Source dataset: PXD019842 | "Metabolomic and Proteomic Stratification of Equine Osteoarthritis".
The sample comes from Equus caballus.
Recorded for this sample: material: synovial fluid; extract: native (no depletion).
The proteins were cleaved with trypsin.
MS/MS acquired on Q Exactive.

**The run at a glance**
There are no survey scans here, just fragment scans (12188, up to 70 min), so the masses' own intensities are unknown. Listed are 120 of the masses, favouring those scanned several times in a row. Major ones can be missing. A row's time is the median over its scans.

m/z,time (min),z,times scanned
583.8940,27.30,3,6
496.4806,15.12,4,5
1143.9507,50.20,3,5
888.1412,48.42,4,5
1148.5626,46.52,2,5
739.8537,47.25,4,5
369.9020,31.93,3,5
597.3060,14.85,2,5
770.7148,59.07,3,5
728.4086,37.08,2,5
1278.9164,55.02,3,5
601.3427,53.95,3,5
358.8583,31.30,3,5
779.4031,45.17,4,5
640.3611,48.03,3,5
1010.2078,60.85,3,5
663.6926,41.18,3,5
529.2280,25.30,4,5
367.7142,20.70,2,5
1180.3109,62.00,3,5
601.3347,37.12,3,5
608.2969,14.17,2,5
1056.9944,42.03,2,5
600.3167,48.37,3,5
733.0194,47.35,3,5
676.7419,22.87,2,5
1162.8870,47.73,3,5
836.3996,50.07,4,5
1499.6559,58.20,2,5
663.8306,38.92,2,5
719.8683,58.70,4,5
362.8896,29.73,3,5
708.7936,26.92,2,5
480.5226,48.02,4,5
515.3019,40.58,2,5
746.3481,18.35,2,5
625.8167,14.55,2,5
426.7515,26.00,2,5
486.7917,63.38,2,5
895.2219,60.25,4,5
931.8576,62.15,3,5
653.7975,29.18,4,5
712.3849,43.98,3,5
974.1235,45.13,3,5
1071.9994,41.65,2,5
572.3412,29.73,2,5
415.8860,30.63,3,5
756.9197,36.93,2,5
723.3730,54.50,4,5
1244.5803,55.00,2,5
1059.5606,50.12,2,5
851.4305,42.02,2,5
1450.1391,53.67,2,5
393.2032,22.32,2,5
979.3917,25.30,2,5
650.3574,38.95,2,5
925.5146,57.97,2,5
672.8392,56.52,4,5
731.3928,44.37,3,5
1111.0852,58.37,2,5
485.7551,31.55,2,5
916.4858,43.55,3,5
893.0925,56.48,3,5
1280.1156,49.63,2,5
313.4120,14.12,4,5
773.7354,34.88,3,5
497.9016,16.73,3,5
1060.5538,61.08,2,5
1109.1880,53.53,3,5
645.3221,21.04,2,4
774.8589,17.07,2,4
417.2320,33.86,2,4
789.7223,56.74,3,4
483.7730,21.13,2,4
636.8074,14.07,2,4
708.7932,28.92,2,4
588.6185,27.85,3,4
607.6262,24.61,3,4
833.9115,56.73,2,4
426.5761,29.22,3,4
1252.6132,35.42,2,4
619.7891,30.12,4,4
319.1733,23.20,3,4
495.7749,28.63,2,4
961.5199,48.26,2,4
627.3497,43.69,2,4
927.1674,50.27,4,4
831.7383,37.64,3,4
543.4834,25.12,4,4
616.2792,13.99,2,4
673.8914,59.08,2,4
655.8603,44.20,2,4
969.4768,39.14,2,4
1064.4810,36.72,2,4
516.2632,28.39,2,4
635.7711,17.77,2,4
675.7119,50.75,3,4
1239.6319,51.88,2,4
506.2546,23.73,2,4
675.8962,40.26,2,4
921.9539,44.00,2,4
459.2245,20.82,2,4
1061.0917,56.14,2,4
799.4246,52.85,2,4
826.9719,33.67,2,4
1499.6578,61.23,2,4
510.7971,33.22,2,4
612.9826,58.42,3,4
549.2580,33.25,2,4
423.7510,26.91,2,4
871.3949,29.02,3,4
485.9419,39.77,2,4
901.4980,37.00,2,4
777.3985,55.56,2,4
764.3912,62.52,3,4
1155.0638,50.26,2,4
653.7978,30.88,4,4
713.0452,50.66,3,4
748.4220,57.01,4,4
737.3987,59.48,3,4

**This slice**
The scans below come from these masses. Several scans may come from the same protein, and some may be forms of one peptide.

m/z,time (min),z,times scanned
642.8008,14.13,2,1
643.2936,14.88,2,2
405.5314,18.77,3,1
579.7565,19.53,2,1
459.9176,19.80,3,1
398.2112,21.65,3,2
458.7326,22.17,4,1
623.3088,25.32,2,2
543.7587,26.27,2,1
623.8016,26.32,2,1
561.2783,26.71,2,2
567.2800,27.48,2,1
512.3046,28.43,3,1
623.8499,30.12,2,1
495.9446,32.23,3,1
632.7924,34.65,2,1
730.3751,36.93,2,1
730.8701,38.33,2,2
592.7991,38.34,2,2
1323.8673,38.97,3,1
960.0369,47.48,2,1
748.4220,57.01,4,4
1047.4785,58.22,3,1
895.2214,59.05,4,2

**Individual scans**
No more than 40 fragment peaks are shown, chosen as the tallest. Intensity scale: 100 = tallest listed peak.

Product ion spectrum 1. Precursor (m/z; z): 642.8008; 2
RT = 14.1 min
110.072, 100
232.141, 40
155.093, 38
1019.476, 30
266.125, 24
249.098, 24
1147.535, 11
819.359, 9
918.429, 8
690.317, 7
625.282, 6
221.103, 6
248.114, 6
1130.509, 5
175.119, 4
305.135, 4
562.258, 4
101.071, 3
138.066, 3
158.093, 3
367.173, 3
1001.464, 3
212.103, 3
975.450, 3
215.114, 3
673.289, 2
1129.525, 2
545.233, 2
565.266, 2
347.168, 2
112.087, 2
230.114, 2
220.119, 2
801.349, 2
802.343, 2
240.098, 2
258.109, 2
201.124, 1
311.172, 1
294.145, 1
Assignment: HQTVEQNTDGR - confident
Explained peaks: 110.072 [imm(H)] | 232.141 [y2] | 1019.476 [y9] | 266.125 [b2] | 249.098 [b2-NH3] | 1147.535 [y10] | 819.359 [y7] | 918.429 [y8] | 690.317 [y6] | 248.114 [b2-H2O] | 1130.509 [y10-NH3] | 175.119 [y1] | 562.258 [y5] | 101.071 [imm(Q)] | 158.093 [y1-NH3] | 367.173 [b3] | 1001.464 [y9-H2O] | 212.103 [internal QT-H2O] | 215.114 [y2-NH3] | 673.289 [y6-NH3] | 1129.525 [y10-H2O] | 545.233 [y5-NH3] | 565.266 [y10-H2O^2+] | 347.168 [y3] | 112.087 [imm(R-NH3)] | 230.114 [internal QT] | 801.349 [y7-H2O] | 240.098 [internal EQ-H2O] | 258.109 [internal EQ] | 201.124 [internal TV]

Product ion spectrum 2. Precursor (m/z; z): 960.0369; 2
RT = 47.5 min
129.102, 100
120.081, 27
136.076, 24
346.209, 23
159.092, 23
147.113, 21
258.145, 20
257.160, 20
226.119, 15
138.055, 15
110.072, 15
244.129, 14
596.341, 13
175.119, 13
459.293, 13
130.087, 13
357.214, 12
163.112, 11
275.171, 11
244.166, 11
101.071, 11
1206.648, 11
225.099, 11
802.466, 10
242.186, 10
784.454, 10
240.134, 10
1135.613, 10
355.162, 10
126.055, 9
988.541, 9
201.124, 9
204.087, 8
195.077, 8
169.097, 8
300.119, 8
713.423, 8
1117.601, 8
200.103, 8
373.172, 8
Assignment: LKDKEVAFWTELLAQK - confident
Explained peaks: 129.102 [y1-H2O] | 120.081 [imm(F)] | 346.209 [y3] | 159.092 [imm(W)] | 147.113 [y1] | 258.145 [y2-NH3] | 257.160 [y2-H2O] | 244.129 [internal KD] | 596.341 [b5-H2O] | 459.293 [y4] | 130.087 [y1-NH3] | 357.214 [b3] | 275.171 [y2] | 101.071 [imm(Q)] | 1206.648 [y10] | 802.466 [y7] | 242.186 [b2] | 784.454 [b7] | 1135.613 [y9] | 355.162 [internal DKE-H2O] | 988.541 [y8] | 713.423 [b6] | 1117.601 [b9] | 200.103 [internal AQ] | 373.172 [internal DKE]

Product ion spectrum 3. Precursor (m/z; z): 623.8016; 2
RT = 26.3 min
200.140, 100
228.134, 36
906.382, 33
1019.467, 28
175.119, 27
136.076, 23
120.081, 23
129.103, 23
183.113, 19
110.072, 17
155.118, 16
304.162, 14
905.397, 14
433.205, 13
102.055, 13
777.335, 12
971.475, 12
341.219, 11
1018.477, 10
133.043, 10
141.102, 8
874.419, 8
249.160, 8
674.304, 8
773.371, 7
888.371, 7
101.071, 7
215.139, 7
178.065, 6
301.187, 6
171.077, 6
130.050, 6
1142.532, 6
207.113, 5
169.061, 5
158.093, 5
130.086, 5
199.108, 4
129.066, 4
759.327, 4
Assignment: NLIEQTN[Deamidated]EER - likely; alternatively NLIEQ[Deamidated]TNEER - unlikely
Same sequence; the site is what is uncertain.
Explained peaks (best match): 200.140 [a2] | 228.134 [b2] | 906.382 [y7] | 1019.467 [y8] | 175.119 [y1] | 304.162 [y2] | 433.205 [y3] | 102.055 [imm(E)] | 777.335 [y6] | 341.219 [b3] | 888.371 [y7-H2O] | 101.071 [imm(Q)] | 158.093 [y1-NH3] | 759.327 [y6-H2O]

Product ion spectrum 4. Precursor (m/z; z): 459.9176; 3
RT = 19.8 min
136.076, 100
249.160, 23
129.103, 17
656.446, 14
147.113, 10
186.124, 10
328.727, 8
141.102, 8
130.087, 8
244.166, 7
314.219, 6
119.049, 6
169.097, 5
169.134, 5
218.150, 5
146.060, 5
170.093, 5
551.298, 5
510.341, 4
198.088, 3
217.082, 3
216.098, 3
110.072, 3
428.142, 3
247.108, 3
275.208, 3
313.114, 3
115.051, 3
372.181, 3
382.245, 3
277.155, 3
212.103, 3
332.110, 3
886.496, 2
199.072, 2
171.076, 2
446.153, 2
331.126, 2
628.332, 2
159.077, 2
Assignment: YLGGTDDPVK[Carbamidomethyl]KK - unlikely; alternatively YLGGTDDPVKK[Carbamidomethyl]K - unlikely
Same sequence; the site is what is uncertain.
Explained peaks (best match): 136.076 [imm(Y)] | 249.160 [a2] | 129.103 [y1-H2O] | 656.446 [y5] | 147.113 [y1] | 328.727 [y5^2+] | 130.087 [y1-NH3] | 314.219 [internal K[Carbamidomethyl]K] | 551.298 [y10^2+] | 510.341 [internal PVK[Carbamidomethyl]K] | 198.088 [internal GGT-H2O] | 217.082 [internal TD] | 216.098 [internal GGT] | 275.208 [y2] | 115.051 [internal GG] | 382.245 [internal PVK[Carbamidomethyl]] | 277.155 [b2] | 332.110 [internal TDD] | 886.496 [y7] | 199.072 [internal TD-H2O] | 331.126 [internal GGTD] | 159.077 [internal GT]

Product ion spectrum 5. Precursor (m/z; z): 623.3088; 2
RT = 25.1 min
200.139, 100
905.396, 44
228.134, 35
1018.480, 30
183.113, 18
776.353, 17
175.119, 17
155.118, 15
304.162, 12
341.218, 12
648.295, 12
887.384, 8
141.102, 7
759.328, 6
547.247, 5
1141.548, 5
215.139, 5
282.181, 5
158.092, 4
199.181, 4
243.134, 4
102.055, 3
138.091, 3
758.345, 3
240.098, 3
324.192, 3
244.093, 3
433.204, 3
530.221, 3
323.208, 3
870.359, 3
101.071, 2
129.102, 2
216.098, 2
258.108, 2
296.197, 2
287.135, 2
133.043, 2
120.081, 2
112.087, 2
Assignment: NLIEQTNEER - confident
Explained peaks: 200.139 [a2] | 905.396 [y7] | 228.134 [b2] | 1018.480 [y8] | 776.353 [y6] | 175.119 [y1] | 304.162 [y2] | 341.218 [b3] | 648.295 [y5] | 887.384 [y7-H2O] | 759.328 [y6-NH3] | 547.247 [y4] | 215.139 [internal IE-CO] | 158.092 [y1-NH3] | 243.134 [internal IE] | 102.055 [imm(E)] | 758.345 [y6-H2O] | 240.098 [internal EQ-H2O] | 324.192 [b3-NH3] | 244.093 [internal NE] | 433.204 [y3] | 530.221 [y4-NH3] | 323.208 [b3-H2O] | 101.071 [imm(Q)] | 216.098 [internal TN] | 258.108 [internal EQ] | 287.135 [y2-NH3] | 112.087 [imm(R-NH3)]

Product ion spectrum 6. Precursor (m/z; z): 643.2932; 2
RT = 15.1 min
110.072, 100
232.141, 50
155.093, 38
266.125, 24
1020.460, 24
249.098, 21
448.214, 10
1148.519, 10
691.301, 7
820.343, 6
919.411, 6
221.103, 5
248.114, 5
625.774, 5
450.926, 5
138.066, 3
Relative to scan 1, this peptide measures about 0.98 Da heavier. Recurring here: that scan's b2 and y2. Shifted by that mass: that scan's y6 to 691.301, y7 to 820.343, y8 to 919.411, y9 to 1020.460, y10 to 1148.519.
Assignment: HQTVEQN[Deamidated]TDGR - likely; alternatively HQTVEQ[Deamidated]NTDGR - unlikely
Same sequence; the site is what is uncertain.
Explained peaks (best match): 110.072 [imm(H)] | 232.141 [y2] | 266.125 [b2] | 1020.460 [y9] | 249.098 [b2-NH3] | 448.214 [y4] | 1148.519 [y10] | 691.301 [y6] | 820.343 [y7] | 919.411 [y8] | 248.114 [b2-H2O]

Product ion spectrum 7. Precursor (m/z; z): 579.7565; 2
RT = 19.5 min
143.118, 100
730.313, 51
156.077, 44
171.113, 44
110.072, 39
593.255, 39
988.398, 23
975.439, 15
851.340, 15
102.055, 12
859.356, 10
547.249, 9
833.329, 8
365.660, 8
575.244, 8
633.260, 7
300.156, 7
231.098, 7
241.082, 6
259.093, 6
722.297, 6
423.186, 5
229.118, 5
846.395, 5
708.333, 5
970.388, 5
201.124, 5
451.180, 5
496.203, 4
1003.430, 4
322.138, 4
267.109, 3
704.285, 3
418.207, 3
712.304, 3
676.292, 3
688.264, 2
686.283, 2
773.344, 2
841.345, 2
Assignment: AVEEPPQTEH + a sodium ion in place of a proton (+21.982 Da) (site open) - probable
Explained peaks: 143.118 [a2] | 156.077 [y1] | 171.113 [b2] | 110.072 [imm(H)] | 988.398 [y8] | 975.439 [a9] | 102.055 [imm(E)] | 859.356 [y7] | 300.156 [b3] | 231.098 [internal TE] | 423.186 [a4] | 229.118 [internal VE] | 708.333 [y6] | 970.388 [y8-H2O] | 201.124 [internal VE-CO] | 451.180 [b4] | 1003.430 [b9] | 267.109 [y2-H2O] | 773.344 [b7] | 841.345 [y7-H2O]

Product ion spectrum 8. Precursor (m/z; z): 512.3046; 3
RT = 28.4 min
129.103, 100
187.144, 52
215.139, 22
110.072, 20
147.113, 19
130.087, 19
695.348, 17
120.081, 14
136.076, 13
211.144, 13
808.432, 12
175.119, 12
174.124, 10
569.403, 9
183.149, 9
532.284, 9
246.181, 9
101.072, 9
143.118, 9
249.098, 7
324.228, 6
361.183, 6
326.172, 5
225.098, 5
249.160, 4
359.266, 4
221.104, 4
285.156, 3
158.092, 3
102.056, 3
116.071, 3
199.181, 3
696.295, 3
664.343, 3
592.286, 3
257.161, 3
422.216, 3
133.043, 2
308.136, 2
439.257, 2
Assignment: [Carbamidomethyl]-VQHSTLKDPLIVK - likely
Explained peaks: 129.103 [a1] | 187.144 [internal TL-CO] | 215.139 [internal TL] | 110.072 [imm(H)] | 147.113 [y1] | 130.087 [y1-NH3] | 211.144 [internal PL] | 569.403 [y5] | 183.149 [internal PL-CO] | 532.284 [b9^2+] | 246.181 [y2] | 101.072 [imm(Q)] | 324.228 [internal PLI] | 326.172 [internal DPL] | 225.098 [internal HS] | 359.266 [y3] | 285.156 [b2] | 592.286 [b5-H2O] | 257.161 [a2] | 422.216 [b3] | 439.257 [internal DPLI]

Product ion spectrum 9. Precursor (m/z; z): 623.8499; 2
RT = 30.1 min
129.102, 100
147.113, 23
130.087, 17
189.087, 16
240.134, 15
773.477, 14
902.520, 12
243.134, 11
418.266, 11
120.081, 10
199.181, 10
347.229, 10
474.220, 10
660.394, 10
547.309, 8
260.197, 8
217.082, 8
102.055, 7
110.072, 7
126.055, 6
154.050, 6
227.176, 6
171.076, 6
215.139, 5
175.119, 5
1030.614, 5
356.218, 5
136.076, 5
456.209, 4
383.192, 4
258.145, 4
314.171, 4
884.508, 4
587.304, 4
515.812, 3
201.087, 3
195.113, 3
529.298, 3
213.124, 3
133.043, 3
Assignment: SEKELLEASLK - confident
Explained peaks: 129.102 [y1-H2O] | 147.113 [y1] | 130.087 [y1-NH3] | 189.087 [a2] | 240.134 [internal EK-H2O] | 773.477 [y7] | 902.520 [y8] | 243.134 [internal EL] | 418.266 [y4] | 199.181 [internal LL-CO] | 347.229 [y3] | 474.220 [b4] | 660.394 [y6] | 547.309 [y5] | 260.197 [y2] | 217.082 [b2] | 102.055 [imm(E)] | 227.176 [internal LL] | 215.139 [internal EL-CO] | 1030.614 [y9] | 356.218 [internal ELL] | 456.209 [b4-H2O] | 258.145 [internal EK] | 314.171 [internal LEA] | 884.508 [y8-H2O] | 587.304 [b5] | 515.812 [y9^2+] | 201.087 [internal EA] | 529.298 [y5-H2O]

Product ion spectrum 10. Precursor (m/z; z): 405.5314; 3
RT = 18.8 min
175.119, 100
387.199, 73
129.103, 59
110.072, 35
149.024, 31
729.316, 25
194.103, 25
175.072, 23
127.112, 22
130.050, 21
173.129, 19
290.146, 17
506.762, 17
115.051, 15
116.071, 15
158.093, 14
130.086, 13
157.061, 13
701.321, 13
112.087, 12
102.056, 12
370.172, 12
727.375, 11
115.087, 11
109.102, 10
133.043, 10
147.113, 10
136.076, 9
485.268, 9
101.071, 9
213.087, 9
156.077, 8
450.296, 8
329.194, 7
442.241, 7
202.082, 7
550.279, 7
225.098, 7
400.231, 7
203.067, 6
Assignment: DSERPSGVPDR - likely
Explained peaks: 175.119 [y1] | 387.199 [y3] | 729.316 [b7] | 194.103 [y3^2+] | 175.072 [a2] | 290.146 [y2] | 506.762 [y9^2+] | 158.093 [y1-NH3] | 701.321 [a7] | 112.087 [imm(R-NH3)] | 102.056 [imm(E)] | 370.172 [y3-NH3] | 727.375 [y7] | 213.087 [internal PD] | 442.241 [y8^2+] | 550.279 [y10^2+] | 203.067 [b2]

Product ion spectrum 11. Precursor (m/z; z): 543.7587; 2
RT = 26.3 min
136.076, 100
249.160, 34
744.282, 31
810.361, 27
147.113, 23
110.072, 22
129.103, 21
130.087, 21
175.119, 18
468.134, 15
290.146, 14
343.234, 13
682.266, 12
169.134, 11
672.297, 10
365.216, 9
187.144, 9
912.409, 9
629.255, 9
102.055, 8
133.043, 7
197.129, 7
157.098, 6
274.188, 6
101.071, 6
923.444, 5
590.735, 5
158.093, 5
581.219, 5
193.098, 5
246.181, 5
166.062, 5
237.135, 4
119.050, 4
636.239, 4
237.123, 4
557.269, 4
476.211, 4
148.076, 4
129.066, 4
Assignment: YLGGTDDPVK and a sodium ion in place of a proton (+21.982 Da), position not fixed by the fragments - probable
Explained peaks: 136.076 [imm(Y)] | 249.160 [a2] | 744.282 [b7] | 810.361 [y8] | 147.113 [y1] | 129.103 [y1-H2O] | 130.087 [y1-NH3] | 343.234 [y3] | 169.134 [internal PV-CO] | 629.255 [b6] | 197.129 [internal PV] | 923.444 [y9] | 246.181 [y2]

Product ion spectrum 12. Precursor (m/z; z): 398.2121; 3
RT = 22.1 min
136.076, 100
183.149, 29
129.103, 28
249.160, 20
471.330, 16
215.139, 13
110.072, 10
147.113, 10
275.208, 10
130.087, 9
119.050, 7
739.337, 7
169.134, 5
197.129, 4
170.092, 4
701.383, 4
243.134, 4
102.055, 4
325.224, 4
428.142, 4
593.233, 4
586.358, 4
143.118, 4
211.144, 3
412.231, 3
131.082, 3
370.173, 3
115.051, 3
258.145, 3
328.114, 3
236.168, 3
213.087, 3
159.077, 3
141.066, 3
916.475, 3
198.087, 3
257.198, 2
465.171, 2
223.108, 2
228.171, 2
Assignment: YLGGTDDPVKK - confident
Explained peaks: 136.076 [imm(Y)] | 129.103 [y1-H2O] | 249.160 [a2] | 471.330 [y4] | 147.113 [y1] | 275.208 [y2] | 130.087 [y1-NH3] | 169.134 [internal PV-CO] | 197.129 [internal PV] | 701.383 [y6] | 325.224 [internal PVK] | 586.358 [y5] | 131.082 [internal GT-CO] | 115.051 [internal GG] | 328.114 [internal DDP] | 236.168 [y4^2+] | 213.087 [internal DP] | 159.077 [internal GT] | 141.066 [internal GT-H2O] | 916.475 [y9] | 257.198 [y2-H2O] | 228.171 [internal VK]

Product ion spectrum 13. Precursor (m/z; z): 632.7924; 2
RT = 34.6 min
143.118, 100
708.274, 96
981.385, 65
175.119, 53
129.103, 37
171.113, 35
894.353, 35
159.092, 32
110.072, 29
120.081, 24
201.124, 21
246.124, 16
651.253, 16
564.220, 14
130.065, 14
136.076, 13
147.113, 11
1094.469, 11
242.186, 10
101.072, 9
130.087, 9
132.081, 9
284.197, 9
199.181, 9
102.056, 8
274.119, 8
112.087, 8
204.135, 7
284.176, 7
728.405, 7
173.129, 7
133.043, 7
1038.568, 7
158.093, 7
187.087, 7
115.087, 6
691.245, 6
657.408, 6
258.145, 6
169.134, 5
Assignment: GIISWGSGC[Carbamidomethyl]GDR - confident
Explained peaks: 143.118 [a2] | 708.274 [y7] | 981.385 [y9] | 175.119 [y1] | 171.113 [b2] | 894.353 [y8] | 159.092 [imm(W)] | 201.124 [internal IS] | 246.124 [internal SW-CO] | 651.253 [y6] | 564.220 [y5] | 1094.469 [y10] | 284.197 [b3] | 274.119 [internal SW] | 112.087 [imm(R-NH3)] | 173.129 [internal IS-CO] | 133.043 [imm(C(cam))] | 158.093 [y1-NH3] | 691.245 [y7-NH3]

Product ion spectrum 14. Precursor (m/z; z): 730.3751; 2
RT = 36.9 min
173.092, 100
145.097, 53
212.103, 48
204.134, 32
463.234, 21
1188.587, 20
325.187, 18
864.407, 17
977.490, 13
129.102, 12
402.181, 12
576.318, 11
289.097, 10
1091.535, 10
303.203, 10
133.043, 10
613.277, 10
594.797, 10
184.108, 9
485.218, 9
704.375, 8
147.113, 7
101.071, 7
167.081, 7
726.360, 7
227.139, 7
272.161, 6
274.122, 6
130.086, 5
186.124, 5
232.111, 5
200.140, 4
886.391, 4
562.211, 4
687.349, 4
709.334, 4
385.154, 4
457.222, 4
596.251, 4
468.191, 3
Assignment: TAVPNLC[Carbamidomethyl]QLC[Carbamidomethyl]VGK - confident
Explained peaks: 173.092 [b2] | 145.097 [a2] | 212.103 [internal PN] | 204.134 [y2] | 463.234 [y4] | 1188.587 [y10] | 325.187 [internal PNL] | 864.407 [y7] | 977.490 [y8] | 129.102 [y1-H2O] | 402.181 [internal LC[Carbamidomethyl]Q] | 576.318 [y5] | 289.097 [internal C[Carbamidomethyl]Q] | 1091.535 [y9] | 303.203 [y3] | 133.043 [imm(C(cam))] | 613.277 [internal PNLC[Carbamidomethyl]Q] | 594.797 [y10^2+] | 184.108 [internal PN-CO] | 485.218 [internal PNLC[Carbamidomethyl]] | 704.375 [y6] | 147.113 [y1] | 101.071 [imm(Q)] | 726.360 [internal PNLC[Carbamidomethyl]QL] | 272.161 [b3] | 274.122 [internal LC[Carbamidomethyl]] | 130.086 [y1-NH3] | 186.124 [y2-H2O] | 562.211 [internal C[Carbamidomethyl]QLC[Carbamidomethyl]] | 687.349 [y6-NH3]

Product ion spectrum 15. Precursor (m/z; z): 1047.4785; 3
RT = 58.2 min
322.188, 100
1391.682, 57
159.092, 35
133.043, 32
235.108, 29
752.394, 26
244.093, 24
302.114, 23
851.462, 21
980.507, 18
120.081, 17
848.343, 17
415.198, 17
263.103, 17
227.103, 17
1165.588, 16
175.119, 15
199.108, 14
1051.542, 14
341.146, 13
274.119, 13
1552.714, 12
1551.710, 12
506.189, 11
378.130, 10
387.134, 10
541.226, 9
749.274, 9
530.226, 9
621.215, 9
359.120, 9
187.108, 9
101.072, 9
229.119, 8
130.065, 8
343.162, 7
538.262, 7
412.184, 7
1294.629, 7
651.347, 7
Assignment: DFDQDQVIDWIDVC[Carbamidomethyl]PENAEVTLTDFR - confident
Explained peaks: 322.188 [y2] | 1391.682 [y12] | 159.092 [imm(W)] | 133.043 [imm(C(cam))] | 235.108 [a2] | 752.394 [y6] | 244.093 [internal DQ] | 302.114 [internal DW] | 851.462 [y7] | 980.507 [y8] | 120.081 [imm(F)] | 848.343 [b7] | 415.198 [internal IDW] | 263.103 [b2] | 227.103 [internal PE] | 1165.588 [y10] | 175.119 [y1] | 199.108 [internal PE-CO] | 1051.542 [y9] | 341.146 [internal PEN] | 274.119 [internal DW-CO] | 1552.714 [y13 isotope] | 1551.710 [y13] | 506.189 [b4] | 378.130 [b3] | 387.134 [internal C[Carbamidomethyl]PE] | 541.226 [internal PENAE] | 749.274 [b6] | 530.226 [internal DWID] | 621.215 [b5] | 359.120 [internal DQD] | 101.072 [imm(Q)] | 229.119 [internal ID] | 343.162 [internal DQV] | 538.262 [y4] | 412.184 [internal PENA] | 1294.629 [y11] | 651.347 [y5]

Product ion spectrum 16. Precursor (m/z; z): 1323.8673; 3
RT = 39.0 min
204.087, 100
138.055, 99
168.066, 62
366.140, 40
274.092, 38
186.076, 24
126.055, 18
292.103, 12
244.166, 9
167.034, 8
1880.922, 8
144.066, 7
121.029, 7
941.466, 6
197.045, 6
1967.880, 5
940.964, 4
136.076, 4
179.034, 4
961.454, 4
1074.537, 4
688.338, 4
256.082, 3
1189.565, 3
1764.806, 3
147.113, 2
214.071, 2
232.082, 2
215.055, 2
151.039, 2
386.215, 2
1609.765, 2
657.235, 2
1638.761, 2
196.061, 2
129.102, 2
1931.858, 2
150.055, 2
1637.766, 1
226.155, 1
Assignment: N[Glycan:HexNAc4Hex5NeuAc2]STLC[Carbamidomethyl]DLC[Carbamidomethyl]IGSASGPGR - probable
Explained peaks: 204.087 [HexNAc oxonium] | 138.055 [HexNAc fragment oxonium] | 168.066 [HexNAc-2H2O oxonium] | 366.140 [HexHexNAc oxonium] | 274.092 [NeuAc-H2O oxonium] | 186.076 [HexNAc-H2O oxonium] | 292.103 [NeuAc oxonium] | 144.066 [HexNAc fragment oxonium] | 1967.880 [Y1] | 961.454 [y10] | 1074.537 [y11] | 688.338 [y8] | 1189.565 [y12] | 1764.806 [Y0] | 386.215 [y4] | 657.235 [HexHexNAcNeuAc oxonium]

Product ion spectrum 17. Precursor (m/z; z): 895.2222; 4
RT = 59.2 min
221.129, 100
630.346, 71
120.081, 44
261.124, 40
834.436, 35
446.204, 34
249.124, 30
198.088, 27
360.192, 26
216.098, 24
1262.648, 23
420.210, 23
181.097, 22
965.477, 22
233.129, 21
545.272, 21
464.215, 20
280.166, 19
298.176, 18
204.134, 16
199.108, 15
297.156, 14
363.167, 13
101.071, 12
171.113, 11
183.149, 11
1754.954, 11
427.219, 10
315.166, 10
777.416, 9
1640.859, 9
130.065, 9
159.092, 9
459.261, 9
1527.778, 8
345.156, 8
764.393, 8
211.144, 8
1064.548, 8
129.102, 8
Assignment: TFNTVPYVVGLNKHEFGWILPTVMGFPLSEGK - probable
Explained peaks: 221.129 [a2] | 630.346 [y6] | 120.081 [imm(F)] | 261.124 [internal PY] | 834.436 [y8] | 446.204 [b4-H2O] | 249.124 [b2] | 198.088 [internal NT-H2O] | 360.192 [internal VPY] | 216.098 [internal NT] | 1262.648 [y12] | 420.210 [y4] | 181.097 [internal PT-H2O] | 965.477 [y9] | 233.129 [internal PY-CO] | 545.272 [b5-H2O] | 464.215 [b4] | 280.166 [internal TVP-H2O] | 298.176 [internal TVP] | 204.134 [y2] | 199.108 [internal PT] | 363.167 [b3] | 171.113 [internal GL] | 183.149 [internal LP-CO] | 427.219 [internal PLSE] | 315.166 [y3-H2O] | 777.416 [y7] | 159.092 [imm(W)] | 459.261 [internal VPYV] | 345.156 [b3-H2O] | 211.144 [internal LP] | 1064.548 [y10] | 129.102 [y1-H2O]

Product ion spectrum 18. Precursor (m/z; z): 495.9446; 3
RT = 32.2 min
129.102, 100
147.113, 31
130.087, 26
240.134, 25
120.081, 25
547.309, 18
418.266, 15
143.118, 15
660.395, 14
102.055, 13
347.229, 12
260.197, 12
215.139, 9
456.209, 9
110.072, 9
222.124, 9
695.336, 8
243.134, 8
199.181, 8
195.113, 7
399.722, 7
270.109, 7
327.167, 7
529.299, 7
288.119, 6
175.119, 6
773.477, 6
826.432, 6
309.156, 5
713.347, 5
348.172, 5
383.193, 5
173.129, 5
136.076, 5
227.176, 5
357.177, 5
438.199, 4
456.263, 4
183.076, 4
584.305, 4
Compared with scan 9, this peptide measures about 239.13 Da heavier. The peaks in common include that scan's y1, y2, y3, y4, y5, y6 and y7. Moved by the same mass: scan 9's b2 to 456.209 (b4 here), b4 to 713.347 (b6 here), b5 to 826.432 (b7 here).
Assignment: [Gln->pyro-Glu]-QKSEKELLEASLK - confident
Explained peaks: 129.102 [y1-H2O] | 147.113 [y1] | 130.087 [y1-NH3] | 240.134 [b2] | 547.309 [y5] | 418.266 [y4] | 660.395 [y6] | 102.055 [imm(E)] | 347.229 [y3] | 260.197 [y2] | 215.139 [internal EL-CO] | 456.209 [b4] | 222.124 [b2-H2O] | 695.336 [b6-H2O] | 243.134 [internal EL] | 199.181 [internal LL-CO] | 270.109 [internal EAS-H2O] | 327.167 [b3] | 529.299 [y5-H2O] | 288.119 [internal EAS] | 773.477 [y7] | 826.432 [b7] | 309.156 [b3-H2O] | 713.347 [b6] | 348.172 [b6-H2O^2+] | 227.176 [internal LL] | 357.177 [b6^2+] | 438.199 [b4-H2O] | 584.305 [b5]

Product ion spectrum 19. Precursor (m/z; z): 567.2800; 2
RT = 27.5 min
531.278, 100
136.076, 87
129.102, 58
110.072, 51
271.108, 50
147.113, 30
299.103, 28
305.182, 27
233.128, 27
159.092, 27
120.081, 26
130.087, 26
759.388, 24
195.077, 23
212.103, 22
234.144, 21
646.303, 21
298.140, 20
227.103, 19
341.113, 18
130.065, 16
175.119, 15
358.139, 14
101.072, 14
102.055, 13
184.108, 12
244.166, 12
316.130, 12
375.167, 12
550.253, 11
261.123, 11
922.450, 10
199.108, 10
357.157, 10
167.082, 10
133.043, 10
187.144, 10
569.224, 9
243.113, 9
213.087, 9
Assignment: NPYLDPEASK - confident
Explained peaks: 531.278 [y5] | 136.076 [imm(Y)] | 129.102 [y1-H2O] | 147.113 [y1] | 305.182 [y3] | 233.128 [internal PY-CO] | 130.087 [y1-NH3] | 759.388 [y7] | 195.077 [b2-NH3] | 212.103 [b2] | 234.144 [y2] | 646.303 [y6] | 298.140 [internal PEA] | 227.103 [internal PE] | 358.139 [b3-NH3] | 102.055 [imm(E)] | 184.108 [a2] | 375.167 [b3] | 261.123 [internal PY] | 922.450 [y8] | 199.108 [internal PE-CO] | 357.157 [b3-H2O] | 213.087 [internal DP]

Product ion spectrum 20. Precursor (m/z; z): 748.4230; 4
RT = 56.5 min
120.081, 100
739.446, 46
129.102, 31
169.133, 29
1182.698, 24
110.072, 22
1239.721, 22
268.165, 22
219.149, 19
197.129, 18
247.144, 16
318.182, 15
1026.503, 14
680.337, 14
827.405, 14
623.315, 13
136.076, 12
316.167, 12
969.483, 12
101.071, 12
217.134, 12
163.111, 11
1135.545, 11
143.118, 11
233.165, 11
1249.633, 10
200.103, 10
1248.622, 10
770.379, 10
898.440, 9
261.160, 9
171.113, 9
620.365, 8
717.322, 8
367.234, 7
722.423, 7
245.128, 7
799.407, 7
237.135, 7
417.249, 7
Assignment: HVSLE[Carbamidomethyl]GFAQPVAVFLGVPFAKPPLGSLR - unlikely; alternatively [Carbamidomethyl]-HVSLEGFAQPVAVFLGVPFAKPPLGSLR - unlikely
Same sequence; the site is what is uncertain.
Explained peaks (best match): 120.081 [imm(F)] | 739.446 [y7] | 169.133 [internal PV-CO] | 1182.698 [y11] | 110.072 [imm(H)] | 268.165 [internal PVA] | 219.149 [internal VF-CO] | 197.129 [internal PV] | 247.144 [internal VF] | 318.182 [internal AVF] | 1026.503 [b9] | 680.337 [b6] | 827.405 [b7] | 623.315 [b5] | 316.167 [internal PFA] | 101.071 [imm(Q)] | 217.134 [internal PF-CO] | 143.118 [internal VA-CO] | 233.165 [internal FL-CO] | 200.103 [internal AQ] | 898.440 [b8] | 261.160 [internal FL] | 171.113 [internal VA] | 367.234 [internal PVAV] | 722.423 [y7-NH3] | 245.128 [internal PF] | 799.407 [a7] | 237.135 [b2] | 417.249 [internal VAVF]

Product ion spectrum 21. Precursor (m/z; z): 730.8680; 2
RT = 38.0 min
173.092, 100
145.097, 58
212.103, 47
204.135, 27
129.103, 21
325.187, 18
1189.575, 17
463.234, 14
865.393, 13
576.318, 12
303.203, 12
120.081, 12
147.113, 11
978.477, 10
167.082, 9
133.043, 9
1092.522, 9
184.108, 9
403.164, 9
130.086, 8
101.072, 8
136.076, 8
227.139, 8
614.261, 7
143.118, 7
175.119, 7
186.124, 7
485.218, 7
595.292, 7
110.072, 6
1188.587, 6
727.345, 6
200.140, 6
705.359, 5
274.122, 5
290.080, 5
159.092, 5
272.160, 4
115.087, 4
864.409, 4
Compared with scan 14, the neutral mass is about 0.99 Da heavier. Recurring here: scan 14's b2, b3, y1, y2, y3, y4 and y5. Moved by the same mass: scan 14's y6 to 705.359, y7 to 865.393, y8 to 978.477, y9 to 1092.522, y10 to 1189.575.
Assignment: TAVPNLC[Carbamidomethyl]Q[Deamidated]LC[Carbamidomethyl]VGK - confident
Explained peaks: 173.092 [b2] | 145.097 [a2] | 212.103 [internal PN] | 204.135 [y2] | 129.103 [y1-H2O] | 325.187 [internal PNL] | 1189.575 [y10] | 463.234 [y4] | 865.393 [y7] | 576.318 [y5] | 303.203 [y3] | 147.113 [y1] | 978.477 [y8] | 133.043 [imm(C(cam))] | 1092.522 [y9] | 184.108 [internal PN-CO] | 403.164 [internal LC[Carbamidomethyl]Q[Deamidated]] | 130.086 [y1-NH3] | 614.261 [internal PNLC[Carbamidomethyl]Q[Deamidated]] | 186.124 [y2-H2O] | 485.218 [internal PNLC[Carbamidomethyl]] | 595.292 [y10^2+] | 727.345 [internal PNLC[Carbamidomethyl]Q[Deamidated]L] | 705.359 [y6] | 274.122 [internal LC[Carbamidomethyl]] | 290.080 [internal C[Carbamidomethyl]Q[Deamidated]] | 272.160 [b3]

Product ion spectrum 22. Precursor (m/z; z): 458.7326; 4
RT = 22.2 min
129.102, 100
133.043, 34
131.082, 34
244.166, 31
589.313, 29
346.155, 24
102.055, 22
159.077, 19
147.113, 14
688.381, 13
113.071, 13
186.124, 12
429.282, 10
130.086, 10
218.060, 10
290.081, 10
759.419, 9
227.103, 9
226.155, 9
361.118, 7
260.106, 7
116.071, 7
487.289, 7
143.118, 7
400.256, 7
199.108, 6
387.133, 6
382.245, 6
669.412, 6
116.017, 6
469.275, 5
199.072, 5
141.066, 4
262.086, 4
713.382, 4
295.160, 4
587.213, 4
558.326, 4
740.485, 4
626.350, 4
Assignment: ASGTKLPEC[Carbamidomethyl]EAVC[Carbamidomethyl]GKPK - confident
Explained peaks: 129.102 [y1-H2O] | 133.043 [imm(C(cam))] | 131.082 [a2] | 244.166 [y2] | 589.313 [y5] | 346.155 [internal C[Carbamidomethyl]GK] | 102.055 [imm(E)] | 159.077 [b2] | 147.113 [y1] | 688.381 [y6] | 429.282 [y4] | 130.086 [y1-NH3] | 759.419 [y7] | 226.155 [y2-H2O] | 361.118 [internal C[Carbamidomethyl]EA] | 400.256 [internal GTKL] | 387.133 [internal PEC[Carbamidomethyl]] | 141.066 [b2-H2O] | 295.160 [y5^2+] | 587.213 [internal PEC[Carbamidomethyl]EA] | 558.326 [b6]

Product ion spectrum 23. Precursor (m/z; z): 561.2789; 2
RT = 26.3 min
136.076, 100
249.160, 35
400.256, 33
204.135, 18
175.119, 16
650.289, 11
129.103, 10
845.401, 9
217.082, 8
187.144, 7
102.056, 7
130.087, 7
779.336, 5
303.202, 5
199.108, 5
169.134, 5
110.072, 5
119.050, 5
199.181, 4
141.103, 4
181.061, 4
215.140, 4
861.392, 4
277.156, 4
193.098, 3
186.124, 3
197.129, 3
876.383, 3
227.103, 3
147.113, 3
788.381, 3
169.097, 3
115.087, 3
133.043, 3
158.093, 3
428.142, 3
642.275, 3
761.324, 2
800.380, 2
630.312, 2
Against scan 12, this peptide measures about 71.07 Da lighter. Shifted by that mass: scan 12's y2 to 204.135 (y1 here), y4 to 400.256 (y3 here), y6 to 630.312 (y5 here), y9 to 845.401 (y8 here).
Assignment: YLGGTDDPVK[Carbamidomethyl] - possible
Explained peaks: 136.076 [imm(Y)] | 249.160 [a2] | 400.256 [y3] | 204.135 [y1] | 845.401 [y8] | 217.082 [internal TD] | 303.202 [y2] | 169.134 [internal PV-CO] | 277.156 [b2] | 186.124 [y1-H2O] | 197.129 [internal PV] | 788.381 [y7] | 630.312 [y5]

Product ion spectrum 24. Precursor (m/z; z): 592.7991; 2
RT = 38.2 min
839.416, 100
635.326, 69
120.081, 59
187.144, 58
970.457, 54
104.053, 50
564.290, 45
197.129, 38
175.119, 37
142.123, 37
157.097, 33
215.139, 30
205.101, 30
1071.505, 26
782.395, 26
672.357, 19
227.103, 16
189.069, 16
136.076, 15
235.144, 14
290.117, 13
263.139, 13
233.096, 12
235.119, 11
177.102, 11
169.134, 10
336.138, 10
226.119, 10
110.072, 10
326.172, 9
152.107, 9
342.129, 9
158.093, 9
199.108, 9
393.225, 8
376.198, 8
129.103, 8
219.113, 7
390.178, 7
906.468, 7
Assignment: ITMGFAGNFAR - confident
Explained peaks: 839.416 [y8] | 635.326 [y6] | 120.081 [imm(F)] | 187.144 [a2] | 970.457 [y9] | 104.053 [imm(M)] | 564.290 [y5] | 197.129 [b2-H2O] | 175.119 [y1] | 215.139 [b2] | 205.101 [internal TM-CO] | 1071.505 [y10] | 782.395 [y7] | 189.069 [internal MG] | 290.117 [internal TMG] | 233.096 [internal TM] | 336.138 [internal MGF] | 158.093 [y1-NH3] | 393.225 [y3] | 376.198 [y3-NH3] | 219.113 [internal FA] | 390.178 [internal FAGN]

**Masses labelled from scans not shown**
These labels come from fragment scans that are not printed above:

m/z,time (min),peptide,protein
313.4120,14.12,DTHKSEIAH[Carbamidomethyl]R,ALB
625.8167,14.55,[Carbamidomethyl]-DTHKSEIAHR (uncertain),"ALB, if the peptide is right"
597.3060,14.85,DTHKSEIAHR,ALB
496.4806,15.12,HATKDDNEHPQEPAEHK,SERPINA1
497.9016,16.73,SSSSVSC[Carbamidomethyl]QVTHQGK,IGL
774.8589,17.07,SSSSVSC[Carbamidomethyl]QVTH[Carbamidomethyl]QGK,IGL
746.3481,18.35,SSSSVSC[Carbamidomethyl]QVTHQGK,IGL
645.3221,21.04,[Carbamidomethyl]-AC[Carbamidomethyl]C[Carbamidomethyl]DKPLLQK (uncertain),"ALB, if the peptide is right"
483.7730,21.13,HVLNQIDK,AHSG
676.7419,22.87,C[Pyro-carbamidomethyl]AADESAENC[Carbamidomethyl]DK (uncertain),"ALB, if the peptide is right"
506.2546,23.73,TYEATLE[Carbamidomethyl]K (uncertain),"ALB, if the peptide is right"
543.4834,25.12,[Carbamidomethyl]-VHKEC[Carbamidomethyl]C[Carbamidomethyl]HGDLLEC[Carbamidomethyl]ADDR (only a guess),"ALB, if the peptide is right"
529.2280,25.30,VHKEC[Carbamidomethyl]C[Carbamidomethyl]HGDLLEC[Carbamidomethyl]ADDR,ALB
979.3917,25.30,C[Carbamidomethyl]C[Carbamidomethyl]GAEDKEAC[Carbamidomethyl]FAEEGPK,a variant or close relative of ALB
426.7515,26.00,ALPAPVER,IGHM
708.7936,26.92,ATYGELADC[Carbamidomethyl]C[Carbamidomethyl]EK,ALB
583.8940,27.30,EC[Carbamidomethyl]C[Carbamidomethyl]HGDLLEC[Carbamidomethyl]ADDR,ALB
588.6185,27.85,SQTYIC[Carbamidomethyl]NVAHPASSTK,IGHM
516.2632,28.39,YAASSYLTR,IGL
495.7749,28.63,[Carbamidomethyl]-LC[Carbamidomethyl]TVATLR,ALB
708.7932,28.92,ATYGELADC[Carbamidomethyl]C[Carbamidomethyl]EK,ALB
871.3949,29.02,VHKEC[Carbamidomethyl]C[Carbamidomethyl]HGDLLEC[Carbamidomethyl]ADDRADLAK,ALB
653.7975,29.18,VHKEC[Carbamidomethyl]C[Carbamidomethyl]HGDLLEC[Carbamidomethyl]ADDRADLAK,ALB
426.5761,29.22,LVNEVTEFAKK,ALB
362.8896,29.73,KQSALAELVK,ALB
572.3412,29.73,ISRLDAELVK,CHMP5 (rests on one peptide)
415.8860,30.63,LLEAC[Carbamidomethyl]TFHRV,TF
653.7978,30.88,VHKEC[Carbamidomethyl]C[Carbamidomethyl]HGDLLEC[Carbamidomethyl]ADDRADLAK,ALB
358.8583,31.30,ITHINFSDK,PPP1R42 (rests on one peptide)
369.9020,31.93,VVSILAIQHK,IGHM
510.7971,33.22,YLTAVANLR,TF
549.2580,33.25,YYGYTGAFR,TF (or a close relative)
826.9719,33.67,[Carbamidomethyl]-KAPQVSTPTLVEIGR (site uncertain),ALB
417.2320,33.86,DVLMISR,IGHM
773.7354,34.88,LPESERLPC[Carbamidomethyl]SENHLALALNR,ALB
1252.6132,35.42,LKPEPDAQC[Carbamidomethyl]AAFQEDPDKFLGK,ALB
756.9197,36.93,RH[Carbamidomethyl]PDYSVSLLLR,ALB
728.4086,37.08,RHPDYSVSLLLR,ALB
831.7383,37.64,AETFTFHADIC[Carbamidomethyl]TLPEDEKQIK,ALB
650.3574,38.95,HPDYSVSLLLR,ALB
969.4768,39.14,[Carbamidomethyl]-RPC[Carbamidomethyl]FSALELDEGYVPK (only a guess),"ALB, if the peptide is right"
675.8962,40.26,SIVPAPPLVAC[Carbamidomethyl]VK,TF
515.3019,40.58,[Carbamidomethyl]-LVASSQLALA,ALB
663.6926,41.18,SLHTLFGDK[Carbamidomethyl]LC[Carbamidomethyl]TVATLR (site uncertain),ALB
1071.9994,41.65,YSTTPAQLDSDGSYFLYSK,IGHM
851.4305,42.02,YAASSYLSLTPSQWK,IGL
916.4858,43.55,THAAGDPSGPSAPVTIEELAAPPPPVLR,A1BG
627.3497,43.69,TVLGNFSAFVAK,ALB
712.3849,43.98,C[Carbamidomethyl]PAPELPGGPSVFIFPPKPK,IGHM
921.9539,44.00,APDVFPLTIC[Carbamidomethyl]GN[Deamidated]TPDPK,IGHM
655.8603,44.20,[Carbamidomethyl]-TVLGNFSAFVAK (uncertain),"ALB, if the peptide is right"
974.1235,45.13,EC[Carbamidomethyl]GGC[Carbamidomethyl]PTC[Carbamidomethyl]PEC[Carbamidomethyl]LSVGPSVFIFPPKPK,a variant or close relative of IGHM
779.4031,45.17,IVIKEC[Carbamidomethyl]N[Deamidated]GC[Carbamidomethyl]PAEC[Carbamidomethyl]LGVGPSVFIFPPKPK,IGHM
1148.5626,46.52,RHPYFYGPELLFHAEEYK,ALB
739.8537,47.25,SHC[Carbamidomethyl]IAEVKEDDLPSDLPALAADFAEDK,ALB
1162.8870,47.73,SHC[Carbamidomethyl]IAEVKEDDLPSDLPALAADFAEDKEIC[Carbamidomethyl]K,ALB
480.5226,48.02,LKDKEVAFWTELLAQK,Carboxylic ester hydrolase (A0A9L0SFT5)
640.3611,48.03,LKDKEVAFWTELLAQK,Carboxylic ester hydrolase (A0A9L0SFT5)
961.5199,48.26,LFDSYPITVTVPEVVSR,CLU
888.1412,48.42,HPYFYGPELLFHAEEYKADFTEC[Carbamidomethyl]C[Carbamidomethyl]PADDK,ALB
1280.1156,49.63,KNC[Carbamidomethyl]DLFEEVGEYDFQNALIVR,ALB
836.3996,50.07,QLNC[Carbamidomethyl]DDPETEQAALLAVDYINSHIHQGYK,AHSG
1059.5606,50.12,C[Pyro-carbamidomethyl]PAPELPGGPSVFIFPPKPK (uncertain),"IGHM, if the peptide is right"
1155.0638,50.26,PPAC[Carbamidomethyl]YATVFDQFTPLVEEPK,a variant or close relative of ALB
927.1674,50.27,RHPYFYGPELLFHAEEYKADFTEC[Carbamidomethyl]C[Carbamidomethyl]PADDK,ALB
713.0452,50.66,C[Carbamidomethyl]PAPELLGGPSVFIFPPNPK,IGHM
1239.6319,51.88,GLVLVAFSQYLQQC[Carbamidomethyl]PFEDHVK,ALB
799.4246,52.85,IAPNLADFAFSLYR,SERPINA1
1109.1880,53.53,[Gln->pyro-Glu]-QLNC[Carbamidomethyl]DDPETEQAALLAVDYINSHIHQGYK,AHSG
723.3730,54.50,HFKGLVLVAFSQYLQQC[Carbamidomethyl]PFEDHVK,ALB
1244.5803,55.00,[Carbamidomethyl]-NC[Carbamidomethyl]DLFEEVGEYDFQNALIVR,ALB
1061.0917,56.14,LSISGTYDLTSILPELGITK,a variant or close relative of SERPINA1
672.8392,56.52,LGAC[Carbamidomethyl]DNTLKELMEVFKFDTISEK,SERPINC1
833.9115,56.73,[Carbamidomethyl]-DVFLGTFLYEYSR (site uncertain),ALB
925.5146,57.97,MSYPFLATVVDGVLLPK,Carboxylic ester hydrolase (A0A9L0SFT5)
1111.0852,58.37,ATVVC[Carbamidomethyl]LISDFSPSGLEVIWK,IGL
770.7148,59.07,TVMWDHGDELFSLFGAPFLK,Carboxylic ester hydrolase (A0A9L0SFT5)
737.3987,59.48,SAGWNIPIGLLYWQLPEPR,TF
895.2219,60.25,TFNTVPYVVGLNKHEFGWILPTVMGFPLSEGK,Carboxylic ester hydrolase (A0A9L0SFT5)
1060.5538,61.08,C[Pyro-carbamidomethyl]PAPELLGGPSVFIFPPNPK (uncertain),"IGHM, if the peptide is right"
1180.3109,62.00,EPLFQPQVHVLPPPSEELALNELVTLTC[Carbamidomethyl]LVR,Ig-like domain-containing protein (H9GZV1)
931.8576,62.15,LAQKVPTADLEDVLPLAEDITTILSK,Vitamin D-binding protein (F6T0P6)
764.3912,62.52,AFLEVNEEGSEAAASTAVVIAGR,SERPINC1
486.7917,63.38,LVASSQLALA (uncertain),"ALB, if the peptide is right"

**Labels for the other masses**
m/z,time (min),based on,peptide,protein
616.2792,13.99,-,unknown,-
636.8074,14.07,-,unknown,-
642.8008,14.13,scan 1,HQTVEQNTDGR,TF
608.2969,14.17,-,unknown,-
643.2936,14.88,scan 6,HQTVEQN[Deamidated]TDGR (site uncertain),TF
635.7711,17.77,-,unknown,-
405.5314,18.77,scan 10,DSERPSGVPDR (uncertain),-
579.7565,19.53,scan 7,"AVEEPPQTEH, carrying a sodium ion in place of a proton (+21.982 Da) at an undetermined site",Carboxylic ester hydrolase (A0A9L0SFT5)
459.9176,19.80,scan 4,YLGGTDDPVK[Carbamidomethyl]KK (only a guess),"Carboxylic ester hydrolase (A0A9L0SFT5) (or a close relative), if the peptide is right"
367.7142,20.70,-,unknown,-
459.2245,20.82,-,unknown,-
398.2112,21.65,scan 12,YLGGTDDPVKK,Carboxylic ester hydrolase (A0A9L0SFT5) (or a close relative)
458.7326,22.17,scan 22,ASGTKLPEC[Carbamidomethyl]EAVC[Carbamidomethyl]GKPK,Haptoglobin (F6XWM5)
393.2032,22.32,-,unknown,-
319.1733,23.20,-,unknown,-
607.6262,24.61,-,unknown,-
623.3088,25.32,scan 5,NLIEQTNEER,CLU
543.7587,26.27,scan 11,YLGGTDDPVK + a sodium ion in place of a proton (+21.982 Da) (site open),Carboxylic ester hydrolase (A0A9L0SFT5) (or a close relative)
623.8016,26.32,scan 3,NLIEQTN[Deamidated]EER (site uncertain),CLU
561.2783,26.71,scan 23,YLGGTDDPVK[Carbamidomethyl] (uncertain),"Carboxylic ester hydrolase (A0A9L0SFT5) (or a close relative), if the peptide is right"
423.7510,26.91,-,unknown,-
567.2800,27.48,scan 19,NPYLDPEASK,CD14
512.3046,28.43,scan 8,[Carbamidomethyl]-VQHSTLKDPLIVK (uncertain),"B2M, if the peptide is right"
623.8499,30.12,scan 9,SEKELLEASLK,Carboxylic ester hydrolase (A0A9L0SFT5)
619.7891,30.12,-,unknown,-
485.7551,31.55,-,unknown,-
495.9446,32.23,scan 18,[Gln->pyro-Glu]-QKSEKELLEASLK,Carboxylic ester hydrolase (A0A9L0SFT5)
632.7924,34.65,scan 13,GIISWGSGC[Carbamidomethyl]GDR,F12
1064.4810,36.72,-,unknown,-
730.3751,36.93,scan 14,TAVPNLC[Carbamidomethyl]QLC[Carbamidomethyl]VGK,TF
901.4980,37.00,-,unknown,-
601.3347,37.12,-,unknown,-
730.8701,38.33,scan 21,TAVPNLC[Carbamidomethyl]Q[Deamidated]LC[Carbamidomethyl]VGK,TF
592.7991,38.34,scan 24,ITMGFAGNFAR,Carboxylic ester hydrolase (A0A9L0SFT5)
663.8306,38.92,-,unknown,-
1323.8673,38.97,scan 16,N[Glycan:HexNAc4Hex5NeuAc2]STLC[Carbamidomethyl]DLC[Carbamidomethyl]IGSASGPGR,TF (or a close relative)
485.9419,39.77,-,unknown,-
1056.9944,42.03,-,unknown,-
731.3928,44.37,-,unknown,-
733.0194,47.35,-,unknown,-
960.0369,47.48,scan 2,LKDKEVAFWTELLAQK,Carboxylic ester hydrolase (A0A9L0SFT5)
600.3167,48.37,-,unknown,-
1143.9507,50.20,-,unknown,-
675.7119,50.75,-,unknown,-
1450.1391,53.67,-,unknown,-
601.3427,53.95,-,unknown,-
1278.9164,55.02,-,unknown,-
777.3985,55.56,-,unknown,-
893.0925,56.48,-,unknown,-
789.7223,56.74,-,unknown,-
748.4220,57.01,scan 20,HVSLE[Carbamidomethyl]GFAQPVAVFLGVPFAKPPLGSLR (only a guess),"a variant or close relative of Carboxylic ester hydrolase (A0A9L0SFT5), if the peptide is right"
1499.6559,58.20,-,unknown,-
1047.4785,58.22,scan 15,DFDQDQVIDWIDVC[Carbamidomethyl]PENAEVTLTDFR,THBS4
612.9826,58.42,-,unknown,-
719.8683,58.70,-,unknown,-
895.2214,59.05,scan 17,TFNTVPYVVGLNKHEFGWILPTVMGFPLSEGK,Carboxylic ester hydrolase (A0A9L0SFT5)
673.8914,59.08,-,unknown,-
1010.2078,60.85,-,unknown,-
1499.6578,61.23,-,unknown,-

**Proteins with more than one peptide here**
- Scans 1, 6, 14, 16 and 21: 3 peptides of Serotransferrin (TF, P27425). These scans cover residues 181-193, 515-531 and 562-572 of its 706 residues. 1 of the peptides could also come from a close relative.
- Scans 2, 7, 9, 11, 12, 17, 18 and 24: 8 peptides of Carboxylic ester hydrolase (LOC100050685, A0A9L0SFT5). These scans cover residues 288-300, 327-358, 389-399, 481-491 and 525-550 of its 550 residues. 2 of the peptides could also come from a close relative. Scans 4, 20 and 23 may belong here too.